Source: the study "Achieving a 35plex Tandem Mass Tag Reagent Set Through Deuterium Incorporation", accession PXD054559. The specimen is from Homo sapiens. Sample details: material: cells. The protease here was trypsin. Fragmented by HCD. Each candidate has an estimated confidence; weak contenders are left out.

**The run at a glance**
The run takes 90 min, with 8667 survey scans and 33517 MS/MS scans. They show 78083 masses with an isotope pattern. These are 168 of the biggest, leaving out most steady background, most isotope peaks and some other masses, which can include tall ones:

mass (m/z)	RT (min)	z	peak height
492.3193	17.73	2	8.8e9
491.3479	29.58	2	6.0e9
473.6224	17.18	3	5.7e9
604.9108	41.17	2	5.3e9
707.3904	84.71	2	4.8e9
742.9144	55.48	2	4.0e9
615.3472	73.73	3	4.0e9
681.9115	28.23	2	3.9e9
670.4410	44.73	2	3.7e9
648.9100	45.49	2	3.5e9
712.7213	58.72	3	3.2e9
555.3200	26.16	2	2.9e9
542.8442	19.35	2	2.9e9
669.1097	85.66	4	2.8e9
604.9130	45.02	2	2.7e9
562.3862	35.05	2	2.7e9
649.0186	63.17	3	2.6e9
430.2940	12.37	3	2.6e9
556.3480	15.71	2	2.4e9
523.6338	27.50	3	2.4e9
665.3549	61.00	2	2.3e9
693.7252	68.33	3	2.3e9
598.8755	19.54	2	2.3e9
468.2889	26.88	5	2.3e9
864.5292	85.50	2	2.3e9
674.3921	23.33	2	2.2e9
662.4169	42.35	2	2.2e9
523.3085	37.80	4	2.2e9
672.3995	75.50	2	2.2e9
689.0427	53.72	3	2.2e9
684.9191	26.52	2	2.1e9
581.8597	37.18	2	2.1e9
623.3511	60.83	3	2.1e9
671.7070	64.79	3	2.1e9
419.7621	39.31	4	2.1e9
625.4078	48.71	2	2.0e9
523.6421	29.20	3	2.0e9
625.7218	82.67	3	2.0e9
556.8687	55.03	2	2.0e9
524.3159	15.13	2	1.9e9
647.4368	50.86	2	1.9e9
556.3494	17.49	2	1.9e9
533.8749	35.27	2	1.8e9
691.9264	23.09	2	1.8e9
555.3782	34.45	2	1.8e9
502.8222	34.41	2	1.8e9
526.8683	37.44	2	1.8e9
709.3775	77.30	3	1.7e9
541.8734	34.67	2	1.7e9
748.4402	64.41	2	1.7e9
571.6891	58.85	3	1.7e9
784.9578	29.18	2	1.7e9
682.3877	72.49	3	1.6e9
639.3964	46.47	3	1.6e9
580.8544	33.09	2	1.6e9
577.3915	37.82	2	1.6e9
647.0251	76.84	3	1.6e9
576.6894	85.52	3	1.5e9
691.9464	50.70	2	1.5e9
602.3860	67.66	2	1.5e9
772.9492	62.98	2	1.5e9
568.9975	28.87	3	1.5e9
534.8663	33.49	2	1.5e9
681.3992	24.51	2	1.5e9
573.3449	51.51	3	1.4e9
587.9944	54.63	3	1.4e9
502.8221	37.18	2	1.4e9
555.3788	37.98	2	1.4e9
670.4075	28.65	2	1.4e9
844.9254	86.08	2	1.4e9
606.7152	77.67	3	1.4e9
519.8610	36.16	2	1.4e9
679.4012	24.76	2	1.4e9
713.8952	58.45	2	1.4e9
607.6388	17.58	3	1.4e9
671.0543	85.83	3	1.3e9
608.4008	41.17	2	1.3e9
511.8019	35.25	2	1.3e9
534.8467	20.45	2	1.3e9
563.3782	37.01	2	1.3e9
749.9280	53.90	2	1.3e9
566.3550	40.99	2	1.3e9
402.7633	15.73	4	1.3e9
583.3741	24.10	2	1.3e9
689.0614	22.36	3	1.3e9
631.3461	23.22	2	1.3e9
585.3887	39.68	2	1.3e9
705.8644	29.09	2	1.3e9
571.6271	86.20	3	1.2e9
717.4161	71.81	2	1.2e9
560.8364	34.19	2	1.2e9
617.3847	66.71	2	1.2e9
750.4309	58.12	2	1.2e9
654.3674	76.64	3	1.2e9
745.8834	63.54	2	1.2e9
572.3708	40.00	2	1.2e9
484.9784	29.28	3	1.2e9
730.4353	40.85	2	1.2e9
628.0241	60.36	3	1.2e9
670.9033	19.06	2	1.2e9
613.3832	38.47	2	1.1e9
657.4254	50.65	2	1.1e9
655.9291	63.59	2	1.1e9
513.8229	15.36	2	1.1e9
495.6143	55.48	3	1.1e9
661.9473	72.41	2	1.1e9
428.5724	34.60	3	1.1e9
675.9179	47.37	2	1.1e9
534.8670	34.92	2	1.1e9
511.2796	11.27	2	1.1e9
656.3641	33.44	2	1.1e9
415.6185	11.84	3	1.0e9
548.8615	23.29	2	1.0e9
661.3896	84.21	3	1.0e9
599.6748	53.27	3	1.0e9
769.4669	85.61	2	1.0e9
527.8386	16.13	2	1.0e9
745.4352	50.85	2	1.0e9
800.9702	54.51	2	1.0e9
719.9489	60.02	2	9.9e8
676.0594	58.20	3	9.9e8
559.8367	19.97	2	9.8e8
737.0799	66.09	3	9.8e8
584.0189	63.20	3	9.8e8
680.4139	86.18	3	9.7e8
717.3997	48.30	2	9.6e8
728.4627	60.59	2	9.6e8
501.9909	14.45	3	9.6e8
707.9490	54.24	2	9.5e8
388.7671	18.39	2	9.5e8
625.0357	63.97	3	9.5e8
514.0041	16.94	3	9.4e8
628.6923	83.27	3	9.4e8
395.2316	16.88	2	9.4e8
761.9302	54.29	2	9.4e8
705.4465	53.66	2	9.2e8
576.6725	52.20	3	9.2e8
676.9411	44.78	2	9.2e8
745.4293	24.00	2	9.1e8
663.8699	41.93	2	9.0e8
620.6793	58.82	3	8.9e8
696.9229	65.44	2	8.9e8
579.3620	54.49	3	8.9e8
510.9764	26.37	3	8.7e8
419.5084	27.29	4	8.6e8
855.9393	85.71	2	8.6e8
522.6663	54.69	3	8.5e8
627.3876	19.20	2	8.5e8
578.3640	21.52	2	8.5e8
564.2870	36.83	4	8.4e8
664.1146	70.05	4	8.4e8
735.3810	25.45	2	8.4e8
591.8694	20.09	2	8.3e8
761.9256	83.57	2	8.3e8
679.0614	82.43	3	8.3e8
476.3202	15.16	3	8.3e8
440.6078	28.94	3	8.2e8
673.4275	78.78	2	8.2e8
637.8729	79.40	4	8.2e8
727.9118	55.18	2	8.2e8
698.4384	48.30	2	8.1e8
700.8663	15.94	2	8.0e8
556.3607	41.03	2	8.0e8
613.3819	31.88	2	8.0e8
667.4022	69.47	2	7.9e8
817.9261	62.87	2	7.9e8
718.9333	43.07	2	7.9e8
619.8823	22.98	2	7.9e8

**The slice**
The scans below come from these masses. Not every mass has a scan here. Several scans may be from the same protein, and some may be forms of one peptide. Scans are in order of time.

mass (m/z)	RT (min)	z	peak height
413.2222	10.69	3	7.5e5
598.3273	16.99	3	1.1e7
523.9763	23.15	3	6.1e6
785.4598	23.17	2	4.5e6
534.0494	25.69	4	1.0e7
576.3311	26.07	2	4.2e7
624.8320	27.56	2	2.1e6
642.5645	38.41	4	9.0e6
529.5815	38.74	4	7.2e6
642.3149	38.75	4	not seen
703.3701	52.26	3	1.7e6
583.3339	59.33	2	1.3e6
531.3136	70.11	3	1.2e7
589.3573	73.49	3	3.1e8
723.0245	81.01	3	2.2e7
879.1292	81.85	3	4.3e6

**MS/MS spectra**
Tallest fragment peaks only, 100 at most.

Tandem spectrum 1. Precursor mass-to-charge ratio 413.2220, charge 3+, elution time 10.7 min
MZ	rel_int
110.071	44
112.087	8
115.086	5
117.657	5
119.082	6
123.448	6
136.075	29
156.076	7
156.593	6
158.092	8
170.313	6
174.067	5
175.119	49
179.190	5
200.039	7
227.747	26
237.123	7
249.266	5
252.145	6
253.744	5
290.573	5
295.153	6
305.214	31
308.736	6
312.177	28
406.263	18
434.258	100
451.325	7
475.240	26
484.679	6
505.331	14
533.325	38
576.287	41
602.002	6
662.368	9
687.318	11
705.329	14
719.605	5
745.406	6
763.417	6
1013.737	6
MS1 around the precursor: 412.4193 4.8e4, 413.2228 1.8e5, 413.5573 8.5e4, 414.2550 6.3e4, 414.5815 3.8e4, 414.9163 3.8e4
Top hit: (tmtpro)-EVETYHR
ID confidence: high, 99%
Protein: ATPase family AAA domain-containing protein 2 (ATAD2, Q6PL18)
Peaks accounted for: 175.119 (y1), 312.177 (y2), 156.593 (y2++), 475.240 (y3), 576.287 (y4), 705.329 (y5), 434.258 (b1), 533.325 (b2), 662.368 (b3), 763.417 (b4), 158.092 (y1-NH3), 295.153 (y2-NH3), 687.318 (y5-H2O), 745.406 (b4-H2O), 406.263 (a1), 505.331 (a2), 110.071 (H immonium), 112.087 (R-NH3 immonium), 136.075 (Y immonium), 305.214 (whole tag)

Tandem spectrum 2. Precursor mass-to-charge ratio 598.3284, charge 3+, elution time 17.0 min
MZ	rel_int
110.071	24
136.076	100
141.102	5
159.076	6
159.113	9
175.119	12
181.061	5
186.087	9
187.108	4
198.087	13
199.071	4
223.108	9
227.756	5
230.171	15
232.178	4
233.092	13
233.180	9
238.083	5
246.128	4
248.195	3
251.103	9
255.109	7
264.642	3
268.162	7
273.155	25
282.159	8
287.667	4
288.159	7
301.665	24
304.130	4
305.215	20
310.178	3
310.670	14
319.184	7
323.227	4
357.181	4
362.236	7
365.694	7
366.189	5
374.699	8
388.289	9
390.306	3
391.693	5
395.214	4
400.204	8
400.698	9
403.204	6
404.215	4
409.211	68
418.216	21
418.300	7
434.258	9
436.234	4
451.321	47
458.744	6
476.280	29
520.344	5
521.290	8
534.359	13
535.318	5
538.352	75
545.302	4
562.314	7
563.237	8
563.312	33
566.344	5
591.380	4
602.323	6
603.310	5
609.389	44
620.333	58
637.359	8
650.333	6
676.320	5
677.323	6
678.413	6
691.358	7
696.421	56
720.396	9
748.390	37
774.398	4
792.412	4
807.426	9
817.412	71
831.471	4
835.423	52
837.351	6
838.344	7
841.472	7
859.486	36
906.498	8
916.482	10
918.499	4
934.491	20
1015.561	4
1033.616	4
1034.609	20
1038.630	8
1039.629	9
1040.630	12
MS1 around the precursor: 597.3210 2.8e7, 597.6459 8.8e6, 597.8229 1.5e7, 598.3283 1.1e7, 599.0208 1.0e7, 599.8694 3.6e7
Top hit: (tmtpro)-GNSGQSVYSASK(tmtpro)
ID confidence: high, 99%
Protein: 3-oxoacyl-[acyl-carrier-protein] reductase (CBR4, Q8N4T8)
Peaks accounted for: 451.321 (y1), 538.352 (y2), 609.389 (y3), 696.421 (y4), 859.486 (y5), 362.236 (b1), 476.280 (b2), 563.312 (b3), 620.333 (b4), 748.390 (b5), 835.423 (b6), 934.491 (b7), 520.344 (y2-H2O), 591.380 (y3-H2O), 678.413 (y4-H2O), 841.472 (y5-H2O), 545.302 (b3-H2O), 602.323 (b4-H2O), 603.310 (b4-NH3), 817.412 (b6-H2O), 916.482 (b7-H2O), 535.318 (a3), 720.396 (a5), 807.426 (a6), 906.498 (a7), 159.076 (internal SA), 159.113 (internal SV-CO), 186.087 (internal GQ), 187.108 (internal SV), 223.108 (internal YS-CO), 233.092 (internal YS-H2O), 251.103 (internal YS), 136.076 (Y immonium), 305.215 (whole tag)

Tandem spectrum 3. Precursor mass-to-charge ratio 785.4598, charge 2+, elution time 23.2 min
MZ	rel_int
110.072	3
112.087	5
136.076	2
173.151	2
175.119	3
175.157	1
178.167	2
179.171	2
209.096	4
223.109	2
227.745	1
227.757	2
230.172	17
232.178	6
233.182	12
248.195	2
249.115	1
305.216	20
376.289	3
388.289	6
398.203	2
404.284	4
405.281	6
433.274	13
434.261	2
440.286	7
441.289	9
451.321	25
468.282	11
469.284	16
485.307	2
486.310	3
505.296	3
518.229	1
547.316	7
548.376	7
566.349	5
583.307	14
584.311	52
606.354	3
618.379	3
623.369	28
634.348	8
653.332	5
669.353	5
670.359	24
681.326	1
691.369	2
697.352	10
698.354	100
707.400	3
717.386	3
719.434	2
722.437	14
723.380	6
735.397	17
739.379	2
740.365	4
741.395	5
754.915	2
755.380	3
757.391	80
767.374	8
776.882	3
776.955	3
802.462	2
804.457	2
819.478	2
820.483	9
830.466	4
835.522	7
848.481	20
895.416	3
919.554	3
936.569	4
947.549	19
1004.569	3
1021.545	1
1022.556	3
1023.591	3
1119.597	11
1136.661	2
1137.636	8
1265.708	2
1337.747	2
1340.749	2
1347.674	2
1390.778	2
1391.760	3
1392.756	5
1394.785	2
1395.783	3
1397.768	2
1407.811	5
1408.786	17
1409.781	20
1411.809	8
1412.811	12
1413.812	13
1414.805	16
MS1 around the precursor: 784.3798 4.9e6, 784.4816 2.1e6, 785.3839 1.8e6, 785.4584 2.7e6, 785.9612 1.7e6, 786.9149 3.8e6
Top hit: (tmtpro)-QNSTLVGDK(tmtpro)
ID confidence: high, 99%
Protein: ATPase family AAA domain-containing protein 2 (ATAD2, Q6PL18)
Peaks accounted for: 451.321 (y1), 566.349 (y2), 623.369 (y3), 722.437 (y4), 835.522 (y5), 936.569 (y6), 1137.636 (y8), 433.274 (b1), 547.316 (b2), 634.348 (b3), 735.397 (b4), 848.481 (b5), 947.549 (b6), 1004.569 (b7), 1119.597 (b8), 717.386 (b4-H2O), 830.466 (b5-H2O), 405.281 (a1), 606.354 (a3), 707.400 (a4), 820.483 (a5), 919.554 (a6), 305.216 (whole tag)

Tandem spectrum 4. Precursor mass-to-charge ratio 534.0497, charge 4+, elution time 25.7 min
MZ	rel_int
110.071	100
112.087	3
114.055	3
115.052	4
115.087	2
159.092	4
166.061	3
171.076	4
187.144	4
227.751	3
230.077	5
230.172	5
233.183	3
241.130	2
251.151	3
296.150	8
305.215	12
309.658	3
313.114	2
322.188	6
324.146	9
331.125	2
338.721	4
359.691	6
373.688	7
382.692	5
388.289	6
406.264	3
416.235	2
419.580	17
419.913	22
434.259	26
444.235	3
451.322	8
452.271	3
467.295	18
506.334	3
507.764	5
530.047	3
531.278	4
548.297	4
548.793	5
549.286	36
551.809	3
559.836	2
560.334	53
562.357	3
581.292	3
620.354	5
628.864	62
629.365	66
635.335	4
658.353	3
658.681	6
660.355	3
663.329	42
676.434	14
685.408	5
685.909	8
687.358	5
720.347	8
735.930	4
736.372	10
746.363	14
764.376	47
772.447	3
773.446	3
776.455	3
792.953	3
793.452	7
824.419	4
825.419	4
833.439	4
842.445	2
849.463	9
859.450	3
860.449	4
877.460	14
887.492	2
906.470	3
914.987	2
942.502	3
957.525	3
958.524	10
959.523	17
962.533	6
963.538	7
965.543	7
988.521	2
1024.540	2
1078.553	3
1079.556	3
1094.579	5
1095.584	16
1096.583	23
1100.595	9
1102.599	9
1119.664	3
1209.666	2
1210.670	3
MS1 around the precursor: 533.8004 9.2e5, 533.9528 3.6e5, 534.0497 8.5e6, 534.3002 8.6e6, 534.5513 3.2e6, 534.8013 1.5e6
Top hit: (tmtpro)-EDNTIHWTRPQK(tmtpro)
ID confidence: high, 99%
Protein: Alpha-2-macroglobulin (A2M, Q7SIH1, Bos taurus), a common contaminant
Peaks accounted for: 451.322 (y1), 676.434 (y3), 338.721 (y3++), 467.295 (y5++), 1119.664 (y6), 560.334 (y6++), 628.864 (y7++), 419.580 (y7+++), 685.408 (y8++), 735.930 (y9++), 792.953 (y10++), 434.259 (b1), 549.286 (b2), 663.329 (b3), 764.376 (b4), 877.460 (b5), 507.764 (b6++), 562.357 (y2-NH3), 620.354 (y7-NH3++), 531.278 (b2-H2O), 746.363 (b4-H2O), 859.450 (b5-H2O), 406.264 (a1), 635.335 (a3), 849.463 (a5), 230.077 (internal DN), 251.151 (internal IH), 296.150 (internal HW-CO), 313.114 (internal DNT-H2O), 324.146 (internal HW), 331.125 (internal DNT), 444.235 (internal WTR), 581.292 (internal HWTR), 110.071 (H immonium), 112.087 (R-NH3 immonium), 159.092 (W immonium), 305.215 (whole tag), 419.913 (y7+++ isotope), 629.365 (y7++ isotope), 685.909 (y8++ isotope)

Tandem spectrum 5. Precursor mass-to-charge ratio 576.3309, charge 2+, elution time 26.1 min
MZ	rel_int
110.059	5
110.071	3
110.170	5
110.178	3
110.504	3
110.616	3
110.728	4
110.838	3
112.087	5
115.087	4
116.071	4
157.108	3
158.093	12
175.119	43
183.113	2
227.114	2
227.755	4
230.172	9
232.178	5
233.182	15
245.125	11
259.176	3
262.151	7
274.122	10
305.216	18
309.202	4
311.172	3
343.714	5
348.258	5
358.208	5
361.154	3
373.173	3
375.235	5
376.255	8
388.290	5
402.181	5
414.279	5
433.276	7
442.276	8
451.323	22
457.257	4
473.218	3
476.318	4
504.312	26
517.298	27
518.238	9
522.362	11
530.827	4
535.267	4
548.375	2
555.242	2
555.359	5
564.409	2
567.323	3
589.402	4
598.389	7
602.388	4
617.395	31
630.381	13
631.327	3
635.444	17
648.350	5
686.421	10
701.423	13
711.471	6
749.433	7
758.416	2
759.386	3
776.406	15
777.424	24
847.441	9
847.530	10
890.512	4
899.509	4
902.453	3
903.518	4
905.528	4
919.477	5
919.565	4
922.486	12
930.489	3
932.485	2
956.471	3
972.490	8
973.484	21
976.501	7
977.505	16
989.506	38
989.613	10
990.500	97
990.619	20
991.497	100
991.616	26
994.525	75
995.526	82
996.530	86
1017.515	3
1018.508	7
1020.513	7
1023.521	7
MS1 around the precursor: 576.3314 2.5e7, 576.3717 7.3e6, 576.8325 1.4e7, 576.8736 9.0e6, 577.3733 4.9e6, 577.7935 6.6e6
Top hit: (tmtpro)-AGALC(cam)LSR
ID confidence: high, 99%
Protein: Alpha-2-macroglobulin (A2M, Q7SIH1, Bos taurus), a common contaminant
Peaks accounted for: 175.119 (y1), 262.151 (y2), 375.235 (y3), 535.267 (y4), 648.350 (y5), 776.406 (y7), 376.255 (b1), 433.276 (b2), 504.312 (b3), 617.395 (b4), 777.424 (b5), 890.512 (b6), 157.108 (y1-H2O), 158.093 (y1-NH3), 245.125 (y2-NH3), 358.208 (y3-NH3), 518.238 (y4-NH3), 631.327 (y5-NH3), 759.386 (y7-NH3), 348.258 (a1), 476.318 (a3), 589.402 (a4), 749.433 (a5), 567.323 (p-H2O++), 112.087 (R-NH3 immonium), 305.216 (whole tag)

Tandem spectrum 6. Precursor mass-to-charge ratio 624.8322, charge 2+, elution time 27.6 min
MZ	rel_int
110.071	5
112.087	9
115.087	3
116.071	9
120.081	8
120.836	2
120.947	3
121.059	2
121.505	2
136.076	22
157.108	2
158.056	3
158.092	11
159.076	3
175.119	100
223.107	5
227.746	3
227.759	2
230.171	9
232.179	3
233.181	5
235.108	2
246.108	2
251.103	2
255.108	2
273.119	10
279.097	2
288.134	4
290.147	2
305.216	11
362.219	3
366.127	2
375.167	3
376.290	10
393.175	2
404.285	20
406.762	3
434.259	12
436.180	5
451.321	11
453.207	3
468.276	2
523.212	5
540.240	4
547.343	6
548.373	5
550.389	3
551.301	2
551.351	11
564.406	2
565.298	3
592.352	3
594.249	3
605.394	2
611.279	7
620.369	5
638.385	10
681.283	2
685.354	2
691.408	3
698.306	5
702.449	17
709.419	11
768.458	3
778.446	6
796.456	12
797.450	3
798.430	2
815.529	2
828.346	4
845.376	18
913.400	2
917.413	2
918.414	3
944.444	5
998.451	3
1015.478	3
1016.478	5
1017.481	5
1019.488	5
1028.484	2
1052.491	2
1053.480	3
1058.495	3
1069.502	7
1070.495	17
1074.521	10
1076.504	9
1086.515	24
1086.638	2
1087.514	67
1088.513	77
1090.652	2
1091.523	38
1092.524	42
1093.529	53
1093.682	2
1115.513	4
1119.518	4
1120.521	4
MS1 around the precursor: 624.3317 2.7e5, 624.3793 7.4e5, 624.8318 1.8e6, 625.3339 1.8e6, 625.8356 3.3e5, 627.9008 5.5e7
Top hit: (tmtpro)-VFSASYDR
ID confidence: high, 99%
Protein: E3 ubiquitin-protein ligase TRAF7 (TRAF7, Q6Q0C0)
Peaks accounted for: 175.119 (y1), 290.147 (y2), 453.207 (y3), 540.240 (y4), 611.279 (y5), 698.306 (y6), 845.376 (y7), 404.285 (b1), 551.351 (b2), 638.385 (b3), 709.419 (b4), 796.456 (b5), 157.108 (y1-H2O), 158.092 (y1-NH3), 273.119 (y2-NH3), 436.180 (y3-NH3), 523.212 (y4-NH3), 594.249 (y5-NH3), 681.283 (y6-NH3), 828.346 (y7-NH3), 620.369 (b3-H2O), 691.408 (b4-H2O), 778.446 (b5-H2O), 376.290 (a1), 768.458 (a5), 246.108 (internal SAS), 366.127 (internal SYD), 393.175 (internal FSAS), 112.087 (R-NH3 immonium), 120.081 (F immonium), 136.076 (Y immonium), 305.216 (whole tag)

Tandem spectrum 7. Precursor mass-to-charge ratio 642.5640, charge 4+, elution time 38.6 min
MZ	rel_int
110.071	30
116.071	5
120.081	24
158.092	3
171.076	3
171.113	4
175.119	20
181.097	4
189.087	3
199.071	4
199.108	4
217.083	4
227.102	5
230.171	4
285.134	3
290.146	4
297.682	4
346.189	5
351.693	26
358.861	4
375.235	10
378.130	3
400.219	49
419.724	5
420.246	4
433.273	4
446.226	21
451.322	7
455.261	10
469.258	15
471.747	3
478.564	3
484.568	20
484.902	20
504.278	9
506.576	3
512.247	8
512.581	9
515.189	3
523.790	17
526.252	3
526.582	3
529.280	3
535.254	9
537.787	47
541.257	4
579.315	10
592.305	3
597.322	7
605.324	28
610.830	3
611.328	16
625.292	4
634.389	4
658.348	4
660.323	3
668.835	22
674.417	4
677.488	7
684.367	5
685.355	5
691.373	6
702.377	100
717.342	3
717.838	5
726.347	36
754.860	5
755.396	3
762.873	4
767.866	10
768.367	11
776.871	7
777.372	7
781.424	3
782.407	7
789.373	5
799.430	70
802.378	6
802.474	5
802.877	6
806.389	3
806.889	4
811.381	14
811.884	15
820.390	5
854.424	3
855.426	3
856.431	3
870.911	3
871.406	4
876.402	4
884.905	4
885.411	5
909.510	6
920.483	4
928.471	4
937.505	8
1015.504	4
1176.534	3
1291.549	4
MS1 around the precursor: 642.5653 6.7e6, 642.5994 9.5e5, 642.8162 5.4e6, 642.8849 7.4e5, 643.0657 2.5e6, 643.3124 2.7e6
Top hit: (tmtpro)-N(deam)RDFVHFDDTSEPPTETVR
ID confidence: high, 98%
Protein: Alpha-2-macroglobulin (A2M, Q7SIH1, Bos taurus), a common contaminant
Peaks accounted for: 175.119 (y1), 375.235 (y3), 504.278 (y4), 605.324 (y5), 702.377 (y6), 351.693 (y6++), 799.430 (y7), 400.219 (y7++), 928.471 (y8), 1015.504 (y9), 420.246 (b1), 691.373 (b3), 346.189 (b3++), 419.724 (b4++), 937.505 (b5), 469.258 (b5++), 537.787 (b6++), 358.861 (b6+++), 668.835 (b8++), 446.226 (b8+++), 726.347 (b9++), 484.568 (b9+++), 776.871 (b10++), 820.390 (b11++), 884.905 (b12++), 158.092 (y1-NH3), 684.367 (y6-H2O), 685.355 (y6-NH3), 781.424 (y7-H2O), 782.407 (y7-NH3), 920.483 (b5-NH3), 660.323 (b8-NH3++), 717.342 (b9-H2O++), 717.838 (b9-NH3++), 767.866 (b10-H2O++), 811.381 (b11-H2O++), 876.402 (b12-NH3++), 909.510 (a5), 171.076 (internal TS-H2O), 171.113 (internal PT-CO), 181.097 (internal PT-H2O), 189.087 (internal TS), 199.071 (internal DT-H2O), 199.108 (internal PT), 217.083 (internal DT), 227.102 (internal EP), 285.134 (internal HF), 378.130 (internal FDD), 515.189 (internal HFDD), 526.252 (internal PPTET), 110.071 (H immonium), 120.081 (F immonium), 484.902 (b9+++ isotope), 768.367 (b10-H2O++ isotope), 777.372 (b10++ isotope), 811.884 (b11-H2O++ isotope), 885.411 (b12++ isotope)

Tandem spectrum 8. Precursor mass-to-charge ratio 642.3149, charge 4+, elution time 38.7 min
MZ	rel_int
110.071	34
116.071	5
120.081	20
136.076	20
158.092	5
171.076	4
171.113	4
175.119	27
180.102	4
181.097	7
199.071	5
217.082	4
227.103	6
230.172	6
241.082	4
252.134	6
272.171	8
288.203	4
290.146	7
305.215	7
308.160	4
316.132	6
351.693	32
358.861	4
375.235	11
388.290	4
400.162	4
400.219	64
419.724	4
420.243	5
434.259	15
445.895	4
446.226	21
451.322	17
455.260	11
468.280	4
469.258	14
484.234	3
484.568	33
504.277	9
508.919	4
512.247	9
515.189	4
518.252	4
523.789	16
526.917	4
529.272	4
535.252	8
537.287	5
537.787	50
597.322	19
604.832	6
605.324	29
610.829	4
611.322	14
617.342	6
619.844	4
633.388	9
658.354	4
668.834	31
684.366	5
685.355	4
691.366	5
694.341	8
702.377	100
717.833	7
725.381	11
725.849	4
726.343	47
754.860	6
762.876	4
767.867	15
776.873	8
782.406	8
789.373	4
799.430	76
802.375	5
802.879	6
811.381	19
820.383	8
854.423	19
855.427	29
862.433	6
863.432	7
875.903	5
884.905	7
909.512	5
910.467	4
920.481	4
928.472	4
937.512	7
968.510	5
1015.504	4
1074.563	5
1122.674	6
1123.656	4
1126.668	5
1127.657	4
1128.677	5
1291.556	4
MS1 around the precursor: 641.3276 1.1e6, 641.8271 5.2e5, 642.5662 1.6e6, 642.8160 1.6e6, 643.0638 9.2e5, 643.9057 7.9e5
Relative to scan 7, the neutral mass is about 1.00 Da lighter. Recurring here: scan 7's y4, y5, y6, y6++, y7, y7++, y8 and y9. Shifted by that mass, divided by the ion's charge: scan 7's b8+++ to 445.895, b9++ to 725.849, b9+++ to 484.234.
Top hit: (tmtpro)-NRDFVHFDDTSEPPTETVR
ID confidence: fairly high, 90%
Protein: Alpha-2-macroglobulin (A2M, Q7SIH1, Bos taurus), a common contaminant
Peaks accounted for: 175.119 (y1), 375.235 (y3), 504.277 (y4), 605.324 (y5), 702.377 (y6), 351.693 (y6++), 799.430 (y7), 400.219 (y7++), 928.472 (y8), 1015.504 (y9), 610.829 (b7++), 445.895 (b8+++), 725.849 (b9++), 484.234 (b9+++), 158.092 (y1-NH3), 684.366 (y6-H2O), 685.355 (y6-NH3), 782.406 (y7-NH3), 910.467 (y8-H2O), 767.867 (b10-NH3++), 811.381 (b11-NH3++), 875.903 (b12-NH3++), 199.071 (internal DT-H2O), 217.082 (internal DT), 227.103 (internal EP), 400.162 (internal HFD), 515.189 (internal HFDD), 110.071 (H immonium), 120.081 (F immonium), 305.215 (whole tag)

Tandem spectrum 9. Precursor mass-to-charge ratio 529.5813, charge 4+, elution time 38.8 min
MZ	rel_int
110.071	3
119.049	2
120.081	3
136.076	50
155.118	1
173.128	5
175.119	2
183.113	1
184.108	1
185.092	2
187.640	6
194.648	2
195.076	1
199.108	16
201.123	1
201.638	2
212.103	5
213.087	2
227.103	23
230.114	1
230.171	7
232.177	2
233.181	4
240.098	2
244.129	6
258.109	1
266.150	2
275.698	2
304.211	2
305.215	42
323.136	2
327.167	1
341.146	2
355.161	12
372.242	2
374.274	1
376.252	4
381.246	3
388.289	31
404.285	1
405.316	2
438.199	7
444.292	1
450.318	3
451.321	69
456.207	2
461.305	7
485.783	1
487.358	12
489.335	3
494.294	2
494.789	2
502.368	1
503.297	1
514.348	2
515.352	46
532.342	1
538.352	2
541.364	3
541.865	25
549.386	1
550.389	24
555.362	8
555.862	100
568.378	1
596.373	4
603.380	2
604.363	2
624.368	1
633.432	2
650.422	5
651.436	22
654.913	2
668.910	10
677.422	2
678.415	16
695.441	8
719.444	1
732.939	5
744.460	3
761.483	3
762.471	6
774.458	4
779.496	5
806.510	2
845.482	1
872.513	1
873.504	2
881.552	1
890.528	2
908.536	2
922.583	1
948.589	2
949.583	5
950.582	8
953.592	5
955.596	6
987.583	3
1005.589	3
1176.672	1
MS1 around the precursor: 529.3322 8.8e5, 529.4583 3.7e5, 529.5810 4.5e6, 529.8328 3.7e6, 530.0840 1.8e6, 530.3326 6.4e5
Top hit: (tmtpro)-PIYK(tmtpro)PEQTVK(tmtpro)
ID confidence: high, 99%
Protein: Alpha-2-macroglobulin (A2M, Q7SIH1, Bos taurus), a common contaminant
Peaks accounted for: 451.321 (y1), 550.389 (y2), 275.698 (y2++), 651.436 (y3), 779.496 (y4), 908.536 (y5), 1005.589 (y6), 503.297 (y6++), 719.444 (y7++), 515.352 (b2), 678.415 (b3), 555.862 (b4++), 668.910 (b6++), 732.939 (b7++), 633.432 (y3-H2O), 761.483 (y4-H2O), 762.471 (y4-NH3), 381.246 (y4-H2O++), 890.528 (y5-H2O), 987.583 (y6-H2O), 494.294 (y6-H2O++), 494.789 (y6-NH3++), 774.458 (b8-H2O++), 374.274 (a1), 487.358 (a2), 650.422 (a3), 173.128 (internal TV-CO), 183.113 (internal TV-H2O), 199.108 (internal PE-CO), 201.123 (internal TV), 212.103 (internal QT-H2O), 227.103 (internal PE), 230.114 (internal QT), 240.098 (internal EQ-H2O), 258.109 (internal EQ), 355.161 (internal PEQ), 456.207 (internal PEQT), 568.378 (internal YK(tmtpro)-CO), 596.373 (internal YK(tmtpro)), 806.510 (internal IYK(tmtpro)P), 136.076 (Y immonium), 305.215 (whole tag)

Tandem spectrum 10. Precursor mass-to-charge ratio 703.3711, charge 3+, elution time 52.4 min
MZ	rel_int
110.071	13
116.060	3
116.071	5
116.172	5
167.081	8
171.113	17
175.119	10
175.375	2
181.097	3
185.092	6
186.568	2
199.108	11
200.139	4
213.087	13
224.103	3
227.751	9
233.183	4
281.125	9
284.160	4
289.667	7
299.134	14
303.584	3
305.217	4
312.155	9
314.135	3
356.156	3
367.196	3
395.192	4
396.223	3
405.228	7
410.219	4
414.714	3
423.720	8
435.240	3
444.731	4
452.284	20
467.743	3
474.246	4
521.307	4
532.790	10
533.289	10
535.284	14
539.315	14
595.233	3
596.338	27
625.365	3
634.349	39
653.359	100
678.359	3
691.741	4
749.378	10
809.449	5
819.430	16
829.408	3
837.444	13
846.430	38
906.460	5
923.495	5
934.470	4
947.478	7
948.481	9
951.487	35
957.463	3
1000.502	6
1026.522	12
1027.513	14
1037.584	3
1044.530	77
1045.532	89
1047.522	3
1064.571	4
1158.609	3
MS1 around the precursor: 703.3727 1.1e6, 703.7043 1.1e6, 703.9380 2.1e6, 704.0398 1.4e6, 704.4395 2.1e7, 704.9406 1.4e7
Top hit: (tmtpro)-FSGGPSNLPTPDVTTGTR
ID confidence: high, 99%
Protein: E3 ubiquitin-protein ligase TRAF7 (TRAF7, Q6Q0C0)
Peaks accounted for: 175.119 (y1), 535.284 (y5), 634.349 (y6), 749.378 (y7), 846.430 (y8), 423.720 (y8++), 947.478 (y9), 474.246 (y9++), 1044.530 (y10), 452.284 (b1), 539.315 (b2), 596.338 (b3), 653.359 (b4), 837.444 (b6), 951.487 (b7), 1064.571 (b8), 829.408 (y8-NH3), 414.714 (y8-H2O++), 1026.522 (y10-H2O), 1027.513 (y10-NH3), 521.307 (b2-H2O), 819.430 (b6-H2O), 625.365 (a4), 809.449 (a6), 923.495 (a7), 167.081 (internal PS-H2O), 171.113 (internal PT-CO), 181.097 (internal PT-H2O), 185.092 (internal PS), 199.108 (internal PT), 213.087 (internal PD), 281.125 (internal PSN-H2O), 299.134 (internal PSN), 312.155 (internal PDV), 314.135 (internal TPD), 356.156 (internal GPSN), 305.217 (whole tag), 1045.532 (y10 isotope)

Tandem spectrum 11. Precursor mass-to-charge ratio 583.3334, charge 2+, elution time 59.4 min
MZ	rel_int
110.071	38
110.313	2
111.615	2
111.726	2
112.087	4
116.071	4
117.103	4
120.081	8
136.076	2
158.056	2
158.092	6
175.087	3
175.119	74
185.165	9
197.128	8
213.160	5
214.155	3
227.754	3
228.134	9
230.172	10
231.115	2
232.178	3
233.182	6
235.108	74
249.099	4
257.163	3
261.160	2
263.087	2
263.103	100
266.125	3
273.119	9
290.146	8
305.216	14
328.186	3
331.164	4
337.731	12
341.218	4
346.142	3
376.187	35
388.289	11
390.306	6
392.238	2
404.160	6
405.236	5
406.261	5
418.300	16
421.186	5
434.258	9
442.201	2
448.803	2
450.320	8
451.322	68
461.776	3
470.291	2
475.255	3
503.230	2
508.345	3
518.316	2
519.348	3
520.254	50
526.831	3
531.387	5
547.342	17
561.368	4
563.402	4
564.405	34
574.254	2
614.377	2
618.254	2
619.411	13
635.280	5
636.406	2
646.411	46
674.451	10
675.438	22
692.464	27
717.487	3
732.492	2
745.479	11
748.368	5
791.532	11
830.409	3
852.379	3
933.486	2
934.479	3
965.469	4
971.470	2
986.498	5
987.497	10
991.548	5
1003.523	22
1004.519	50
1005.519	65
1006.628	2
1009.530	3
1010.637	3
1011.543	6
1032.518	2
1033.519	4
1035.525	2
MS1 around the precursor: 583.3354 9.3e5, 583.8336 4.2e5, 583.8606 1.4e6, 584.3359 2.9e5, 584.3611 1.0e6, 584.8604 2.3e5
Top hit: (tmtpro)-LLDVMDR
ID confidence: high, 99%
Protein: Interferon regulatory factor 6 (IRF6, O14896)
Peaks accounted for: 175.119 (y1), 290.146 (y2), 421.186 (y3), 520.254 (y4), 635.280 (y5), 748.368 (y6), 418.300 (b1), 531.387 (b2), 646.411 (b3), 745.479 (b4), 991.548 (b6), 158.092 (y1-NH3), 273.119 (y2-NH3), 404.160 (y3-NH3), 503.230 (y4-NH3), 618.254 (y5-NH3), 390.306 (a1), 717.487 (a4), 328.186 (internal LDV), 346.142 (internal DVM), 112.087 (R-NH3 immonium), 305.216 (whole tag)

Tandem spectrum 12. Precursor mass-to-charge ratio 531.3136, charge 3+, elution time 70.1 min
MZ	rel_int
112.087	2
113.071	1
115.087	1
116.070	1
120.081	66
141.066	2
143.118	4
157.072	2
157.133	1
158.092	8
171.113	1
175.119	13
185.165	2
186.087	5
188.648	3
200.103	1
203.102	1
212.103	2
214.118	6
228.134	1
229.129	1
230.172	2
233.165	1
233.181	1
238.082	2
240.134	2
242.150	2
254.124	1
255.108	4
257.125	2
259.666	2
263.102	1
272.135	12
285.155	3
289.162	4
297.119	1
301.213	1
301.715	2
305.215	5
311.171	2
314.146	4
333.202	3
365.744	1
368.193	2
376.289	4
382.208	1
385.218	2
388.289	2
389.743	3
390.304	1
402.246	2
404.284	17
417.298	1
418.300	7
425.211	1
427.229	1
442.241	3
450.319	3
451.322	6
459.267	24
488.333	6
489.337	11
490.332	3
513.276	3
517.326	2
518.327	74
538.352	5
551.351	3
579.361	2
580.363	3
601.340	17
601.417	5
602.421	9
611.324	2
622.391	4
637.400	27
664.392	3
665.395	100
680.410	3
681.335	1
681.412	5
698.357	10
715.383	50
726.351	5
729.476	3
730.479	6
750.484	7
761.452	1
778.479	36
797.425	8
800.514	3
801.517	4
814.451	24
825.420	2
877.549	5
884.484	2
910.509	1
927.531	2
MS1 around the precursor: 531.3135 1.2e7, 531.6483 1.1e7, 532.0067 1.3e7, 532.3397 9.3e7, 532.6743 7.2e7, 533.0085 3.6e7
Top hit: (tmtpro)-VNFLVNAAGINR
ID confidence: high, 99%
Protein: 3-oxoacyl-[acyl-carrier-protein] reductase (CBR4, Q8N4T8)
Peaks accounted for: 175.119 (y1), 289.162 (y2), 402.246 (y3), 459.267 (y4), 601.340 (y6), 715.383 (y7), 814.451 (y8), 927.531 (y9), 404.284 (b1), 518.327 (b2), 665.395 (b3), 778.479 (b4), 877.549 (b5), 158.092 (y1-NH3), 272.135 (y2-NH3), 385.218 (y3-NH3), 442.241 (y4-NH3), 513.276 (y5-NH3), 698.357 (y7-NH3), 797.425 (y8-NH3), 910.509 (y9-NH3), 761.452 (b4-NH3), 376.289 (a1), 490.332 (a2), 637.400 (a3), 750.484 (a4), 143.118 (internal GI-CO), 171.113 (internal GI), 186.087 (internal NA), 200.103 (internal AAG), 214.118 (internal VN), 228.134 (internal IN), 242.150 (internal AGI), 257.125 (internal NAA), 285.155 (internal VNA), 314.146 (internal NAAG), 112.087 (R-NH3 immonium), 120.081 (F immonium), 305.215 (whole tag)

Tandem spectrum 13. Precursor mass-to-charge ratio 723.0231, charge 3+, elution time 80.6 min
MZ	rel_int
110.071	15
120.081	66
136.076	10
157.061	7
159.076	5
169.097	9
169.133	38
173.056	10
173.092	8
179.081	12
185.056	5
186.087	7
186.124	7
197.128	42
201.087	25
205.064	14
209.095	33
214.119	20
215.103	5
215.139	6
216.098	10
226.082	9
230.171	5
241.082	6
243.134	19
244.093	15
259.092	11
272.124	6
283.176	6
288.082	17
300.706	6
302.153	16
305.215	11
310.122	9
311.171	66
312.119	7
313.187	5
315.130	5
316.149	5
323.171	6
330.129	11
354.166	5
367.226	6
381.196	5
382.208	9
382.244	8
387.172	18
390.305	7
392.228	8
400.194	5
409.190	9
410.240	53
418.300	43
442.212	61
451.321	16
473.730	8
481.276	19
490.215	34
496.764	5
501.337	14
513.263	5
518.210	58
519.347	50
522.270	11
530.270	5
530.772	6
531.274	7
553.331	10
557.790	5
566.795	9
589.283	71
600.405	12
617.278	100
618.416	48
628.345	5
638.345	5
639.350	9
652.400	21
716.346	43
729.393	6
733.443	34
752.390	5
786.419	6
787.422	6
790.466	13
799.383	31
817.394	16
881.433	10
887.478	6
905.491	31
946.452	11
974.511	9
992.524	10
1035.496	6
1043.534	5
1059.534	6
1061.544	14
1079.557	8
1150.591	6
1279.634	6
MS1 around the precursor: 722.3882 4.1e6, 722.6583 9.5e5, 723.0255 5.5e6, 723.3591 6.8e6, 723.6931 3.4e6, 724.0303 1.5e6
Top hit: (tmtpro)-ITVN(deam)GDSSAEAEELANEI
ID confidence: high, 99%
Protein: N-alpha-acetyltransferase 15, NatA auxiliary subunit (NAA15, Q9BXJ9)
Peaks accounted for: 817.394 (y7), 418.300 (b1), 519.347 (b2), 618.416 (b3), 733.443 (b4), 790.466 (b5), 905.491 (b6), 992.524 (b7), 1079.557 (b8), 1150.591 (b9), 1279.634 (b10), 243.134 (y2-H2O), 799.383 (y7-H2O), 501.337 (b2-H2O), 600.405 (b3-H2O), 887.478 (b6-H2O), 974.511 (b7-H2O), 1061.544 (b8-H2O), 390.305 (a1), 272.124 (internal VN(deam)G), 288.082 (internal N(deam)GD), 312.119 (internal EAE-H2O), 315.130 (internal ANE), 316.149 (internal TVN(deam)), 330.129 (internal EAE), 305.215 (whole tag)

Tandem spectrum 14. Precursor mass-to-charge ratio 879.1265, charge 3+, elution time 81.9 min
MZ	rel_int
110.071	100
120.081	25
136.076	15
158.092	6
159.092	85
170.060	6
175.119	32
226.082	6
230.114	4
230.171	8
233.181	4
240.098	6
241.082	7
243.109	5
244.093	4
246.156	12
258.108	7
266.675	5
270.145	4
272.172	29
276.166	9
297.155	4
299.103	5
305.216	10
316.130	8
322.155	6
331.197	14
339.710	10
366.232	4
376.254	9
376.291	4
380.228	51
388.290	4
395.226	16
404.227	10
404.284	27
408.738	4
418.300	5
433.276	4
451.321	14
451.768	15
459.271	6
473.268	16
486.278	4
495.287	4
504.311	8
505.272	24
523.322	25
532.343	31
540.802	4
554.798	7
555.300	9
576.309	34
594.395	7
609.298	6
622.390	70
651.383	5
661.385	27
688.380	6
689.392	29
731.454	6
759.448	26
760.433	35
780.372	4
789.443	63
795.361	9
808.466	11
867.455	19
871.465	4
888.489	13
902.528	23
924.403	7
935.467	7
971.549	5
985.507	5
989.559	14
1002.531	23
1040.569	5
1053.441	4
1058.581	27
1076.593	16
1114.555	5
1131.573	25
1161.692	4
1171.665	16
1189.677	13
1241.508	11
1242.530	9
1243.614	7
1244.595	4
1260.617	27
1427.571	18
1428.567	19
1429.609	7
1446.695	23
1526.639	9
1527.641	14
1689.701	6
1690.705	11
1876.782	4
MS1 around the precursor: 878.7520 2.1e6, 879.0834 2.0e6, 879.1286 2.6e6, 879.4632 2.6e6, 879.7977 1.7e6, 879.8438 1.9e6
Top hit: (tmtpro)-VQEQLSSLWEENQALATQTR
ID confidence: high, 99%
Protein: Laminin subunit alpha-5 (LAMA5, O15230)
Peaks accounted for: 175.119 (y1), 276.166 (y2), 404.227 (y3), 505.272 (y4), 576.309 (y5), 689.392 (y6), 760.433 (y7), 888.489 (y8), 1002.531 (y9), 1131.573 (y10), 1260.617 (y11), 1446.695 (y12), 404.284 (b1), 532.343 (b2), 661.385 (b3), 789.443 (b4), 902.528 (b5), 989.559 (b6), 1076.593 (b7), 1189.677 (b8), 158.092 (y1-NH3), 871.465 (y8-NH3), 985.507 (y9-NH3), 1114.555 (y10-NH3), 971.549 (b6-H2O), 1058.581 (b7-H2O), 1171.665 (b8-H2O), 376.291 (a1), 226.082 (internal EN-H2O), 230.114 (internal TQ), 240.098 (internal QE-H2O), 243.109 (internal NQ), 244.093 (internal EN), 258.108 (internal QE), 316.130 (internal WE), 159.092 (W immonium), 305.216 (whole tag)
Further peaks fit a co-eluting peptide: (tmtpro)-AFVHWYVGEGMEEGEFSEAR, 3+, precursor 878.75. Ions: 246.156 (y2), 523.322 (b2), 609.298 (y5), 622.390 (b3), 759.448 (b4), 795.361 (y7), 924.403 (y8), 1241.508 (y11), 1427.571 (y13), 1526.639 (y14), 1689.701 (y15)

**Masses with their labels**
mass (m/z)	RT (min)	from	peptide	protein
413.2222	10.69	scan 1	(tmtpro)-EVETYHR	ATAD2
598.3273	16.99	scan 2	(tmtpro)-GNSGQSVYSASK(tmtpro)	CBR4
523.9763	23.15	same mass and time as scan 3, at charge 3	(tmtpro)-QNSTLVGDK(tmtpro)	ATAD2
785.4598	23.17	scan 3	(tmtpro)-QNSTLVGDK(tmtpro)	ATAD2
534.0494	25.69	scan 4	(tmtpro)-EDNTIHWTRPQK(tmtpro)	A2M of Bos taurus, a contaminant
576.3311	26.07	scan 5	(tmtpro)-AGALC(cam)LSR	A2M of Bos taurus, a contaminant
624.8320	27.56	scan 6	(tmtpro)-VFSASYDR	TRAF7
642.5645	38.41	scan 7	(tmtpro)-N(deam)RDFVHFDDTSEPPTETVR	A2M of Bos taurus, a contaminant
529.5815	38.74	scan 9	(tmtpro)-PIYK(tmtpro)PEQTVK(tmtpro)	A2M of Bos taurus, a contaminant
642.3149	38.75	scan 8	(tmtpro)-NRDFVHFDDTSEPPTETVR	A2M of Bos taurus, a contaminant
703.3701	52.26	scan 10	(tmtpro)-FSGGPSNLPTPDVTTGTR	TRAF7
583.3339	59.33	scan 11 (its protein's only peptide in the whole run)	(tmtpro)-LLDVMDR	IRF6 (rests on one peptide)
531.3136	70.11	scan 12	(tmtpro)-VNFLVNAAGINR	CBR4
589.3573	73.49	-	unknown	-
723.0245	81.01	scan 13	(tmtpro)-ITVN(deam)GDSSAEAEELANEI	NAA15
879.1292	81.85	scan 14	(tmtpro)-VQEQLSSLWEENQALATQTR	LAMA5

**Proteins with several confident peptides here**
- Scans 1 and 3: 2 peptides of ATPase family AAA domain-containing protein 2 (ATAD2, Q6PL18). These scans cover residues 64-70 and 1129-1137 of its 1390 residues.
- Scans 2 and 12: 2 peptides of 3-oxoacyl-[acyl-carrier-protein] reductase (CBR4, Q8N4T8). These scans cover residues 77-88 and 141-152 of its 237 residues.
- Scans 4, 5, 7, 8 and 9: 4 peptides of Alpha-2-macroglobulin (A2M, Q7SIH1, Bos taurus), a common contaminant. These scans cover residues 136-145, 716-734, 769-776 and 1214-1225 of its 1510 residues.
- Scans 6 and 10: 2 peptides of E3 ubiquitin-protein ligase TRAF7 (TRAF7, Q6Q0C0). These scans cover residues 12-29 and 616-623 of its 670 residues.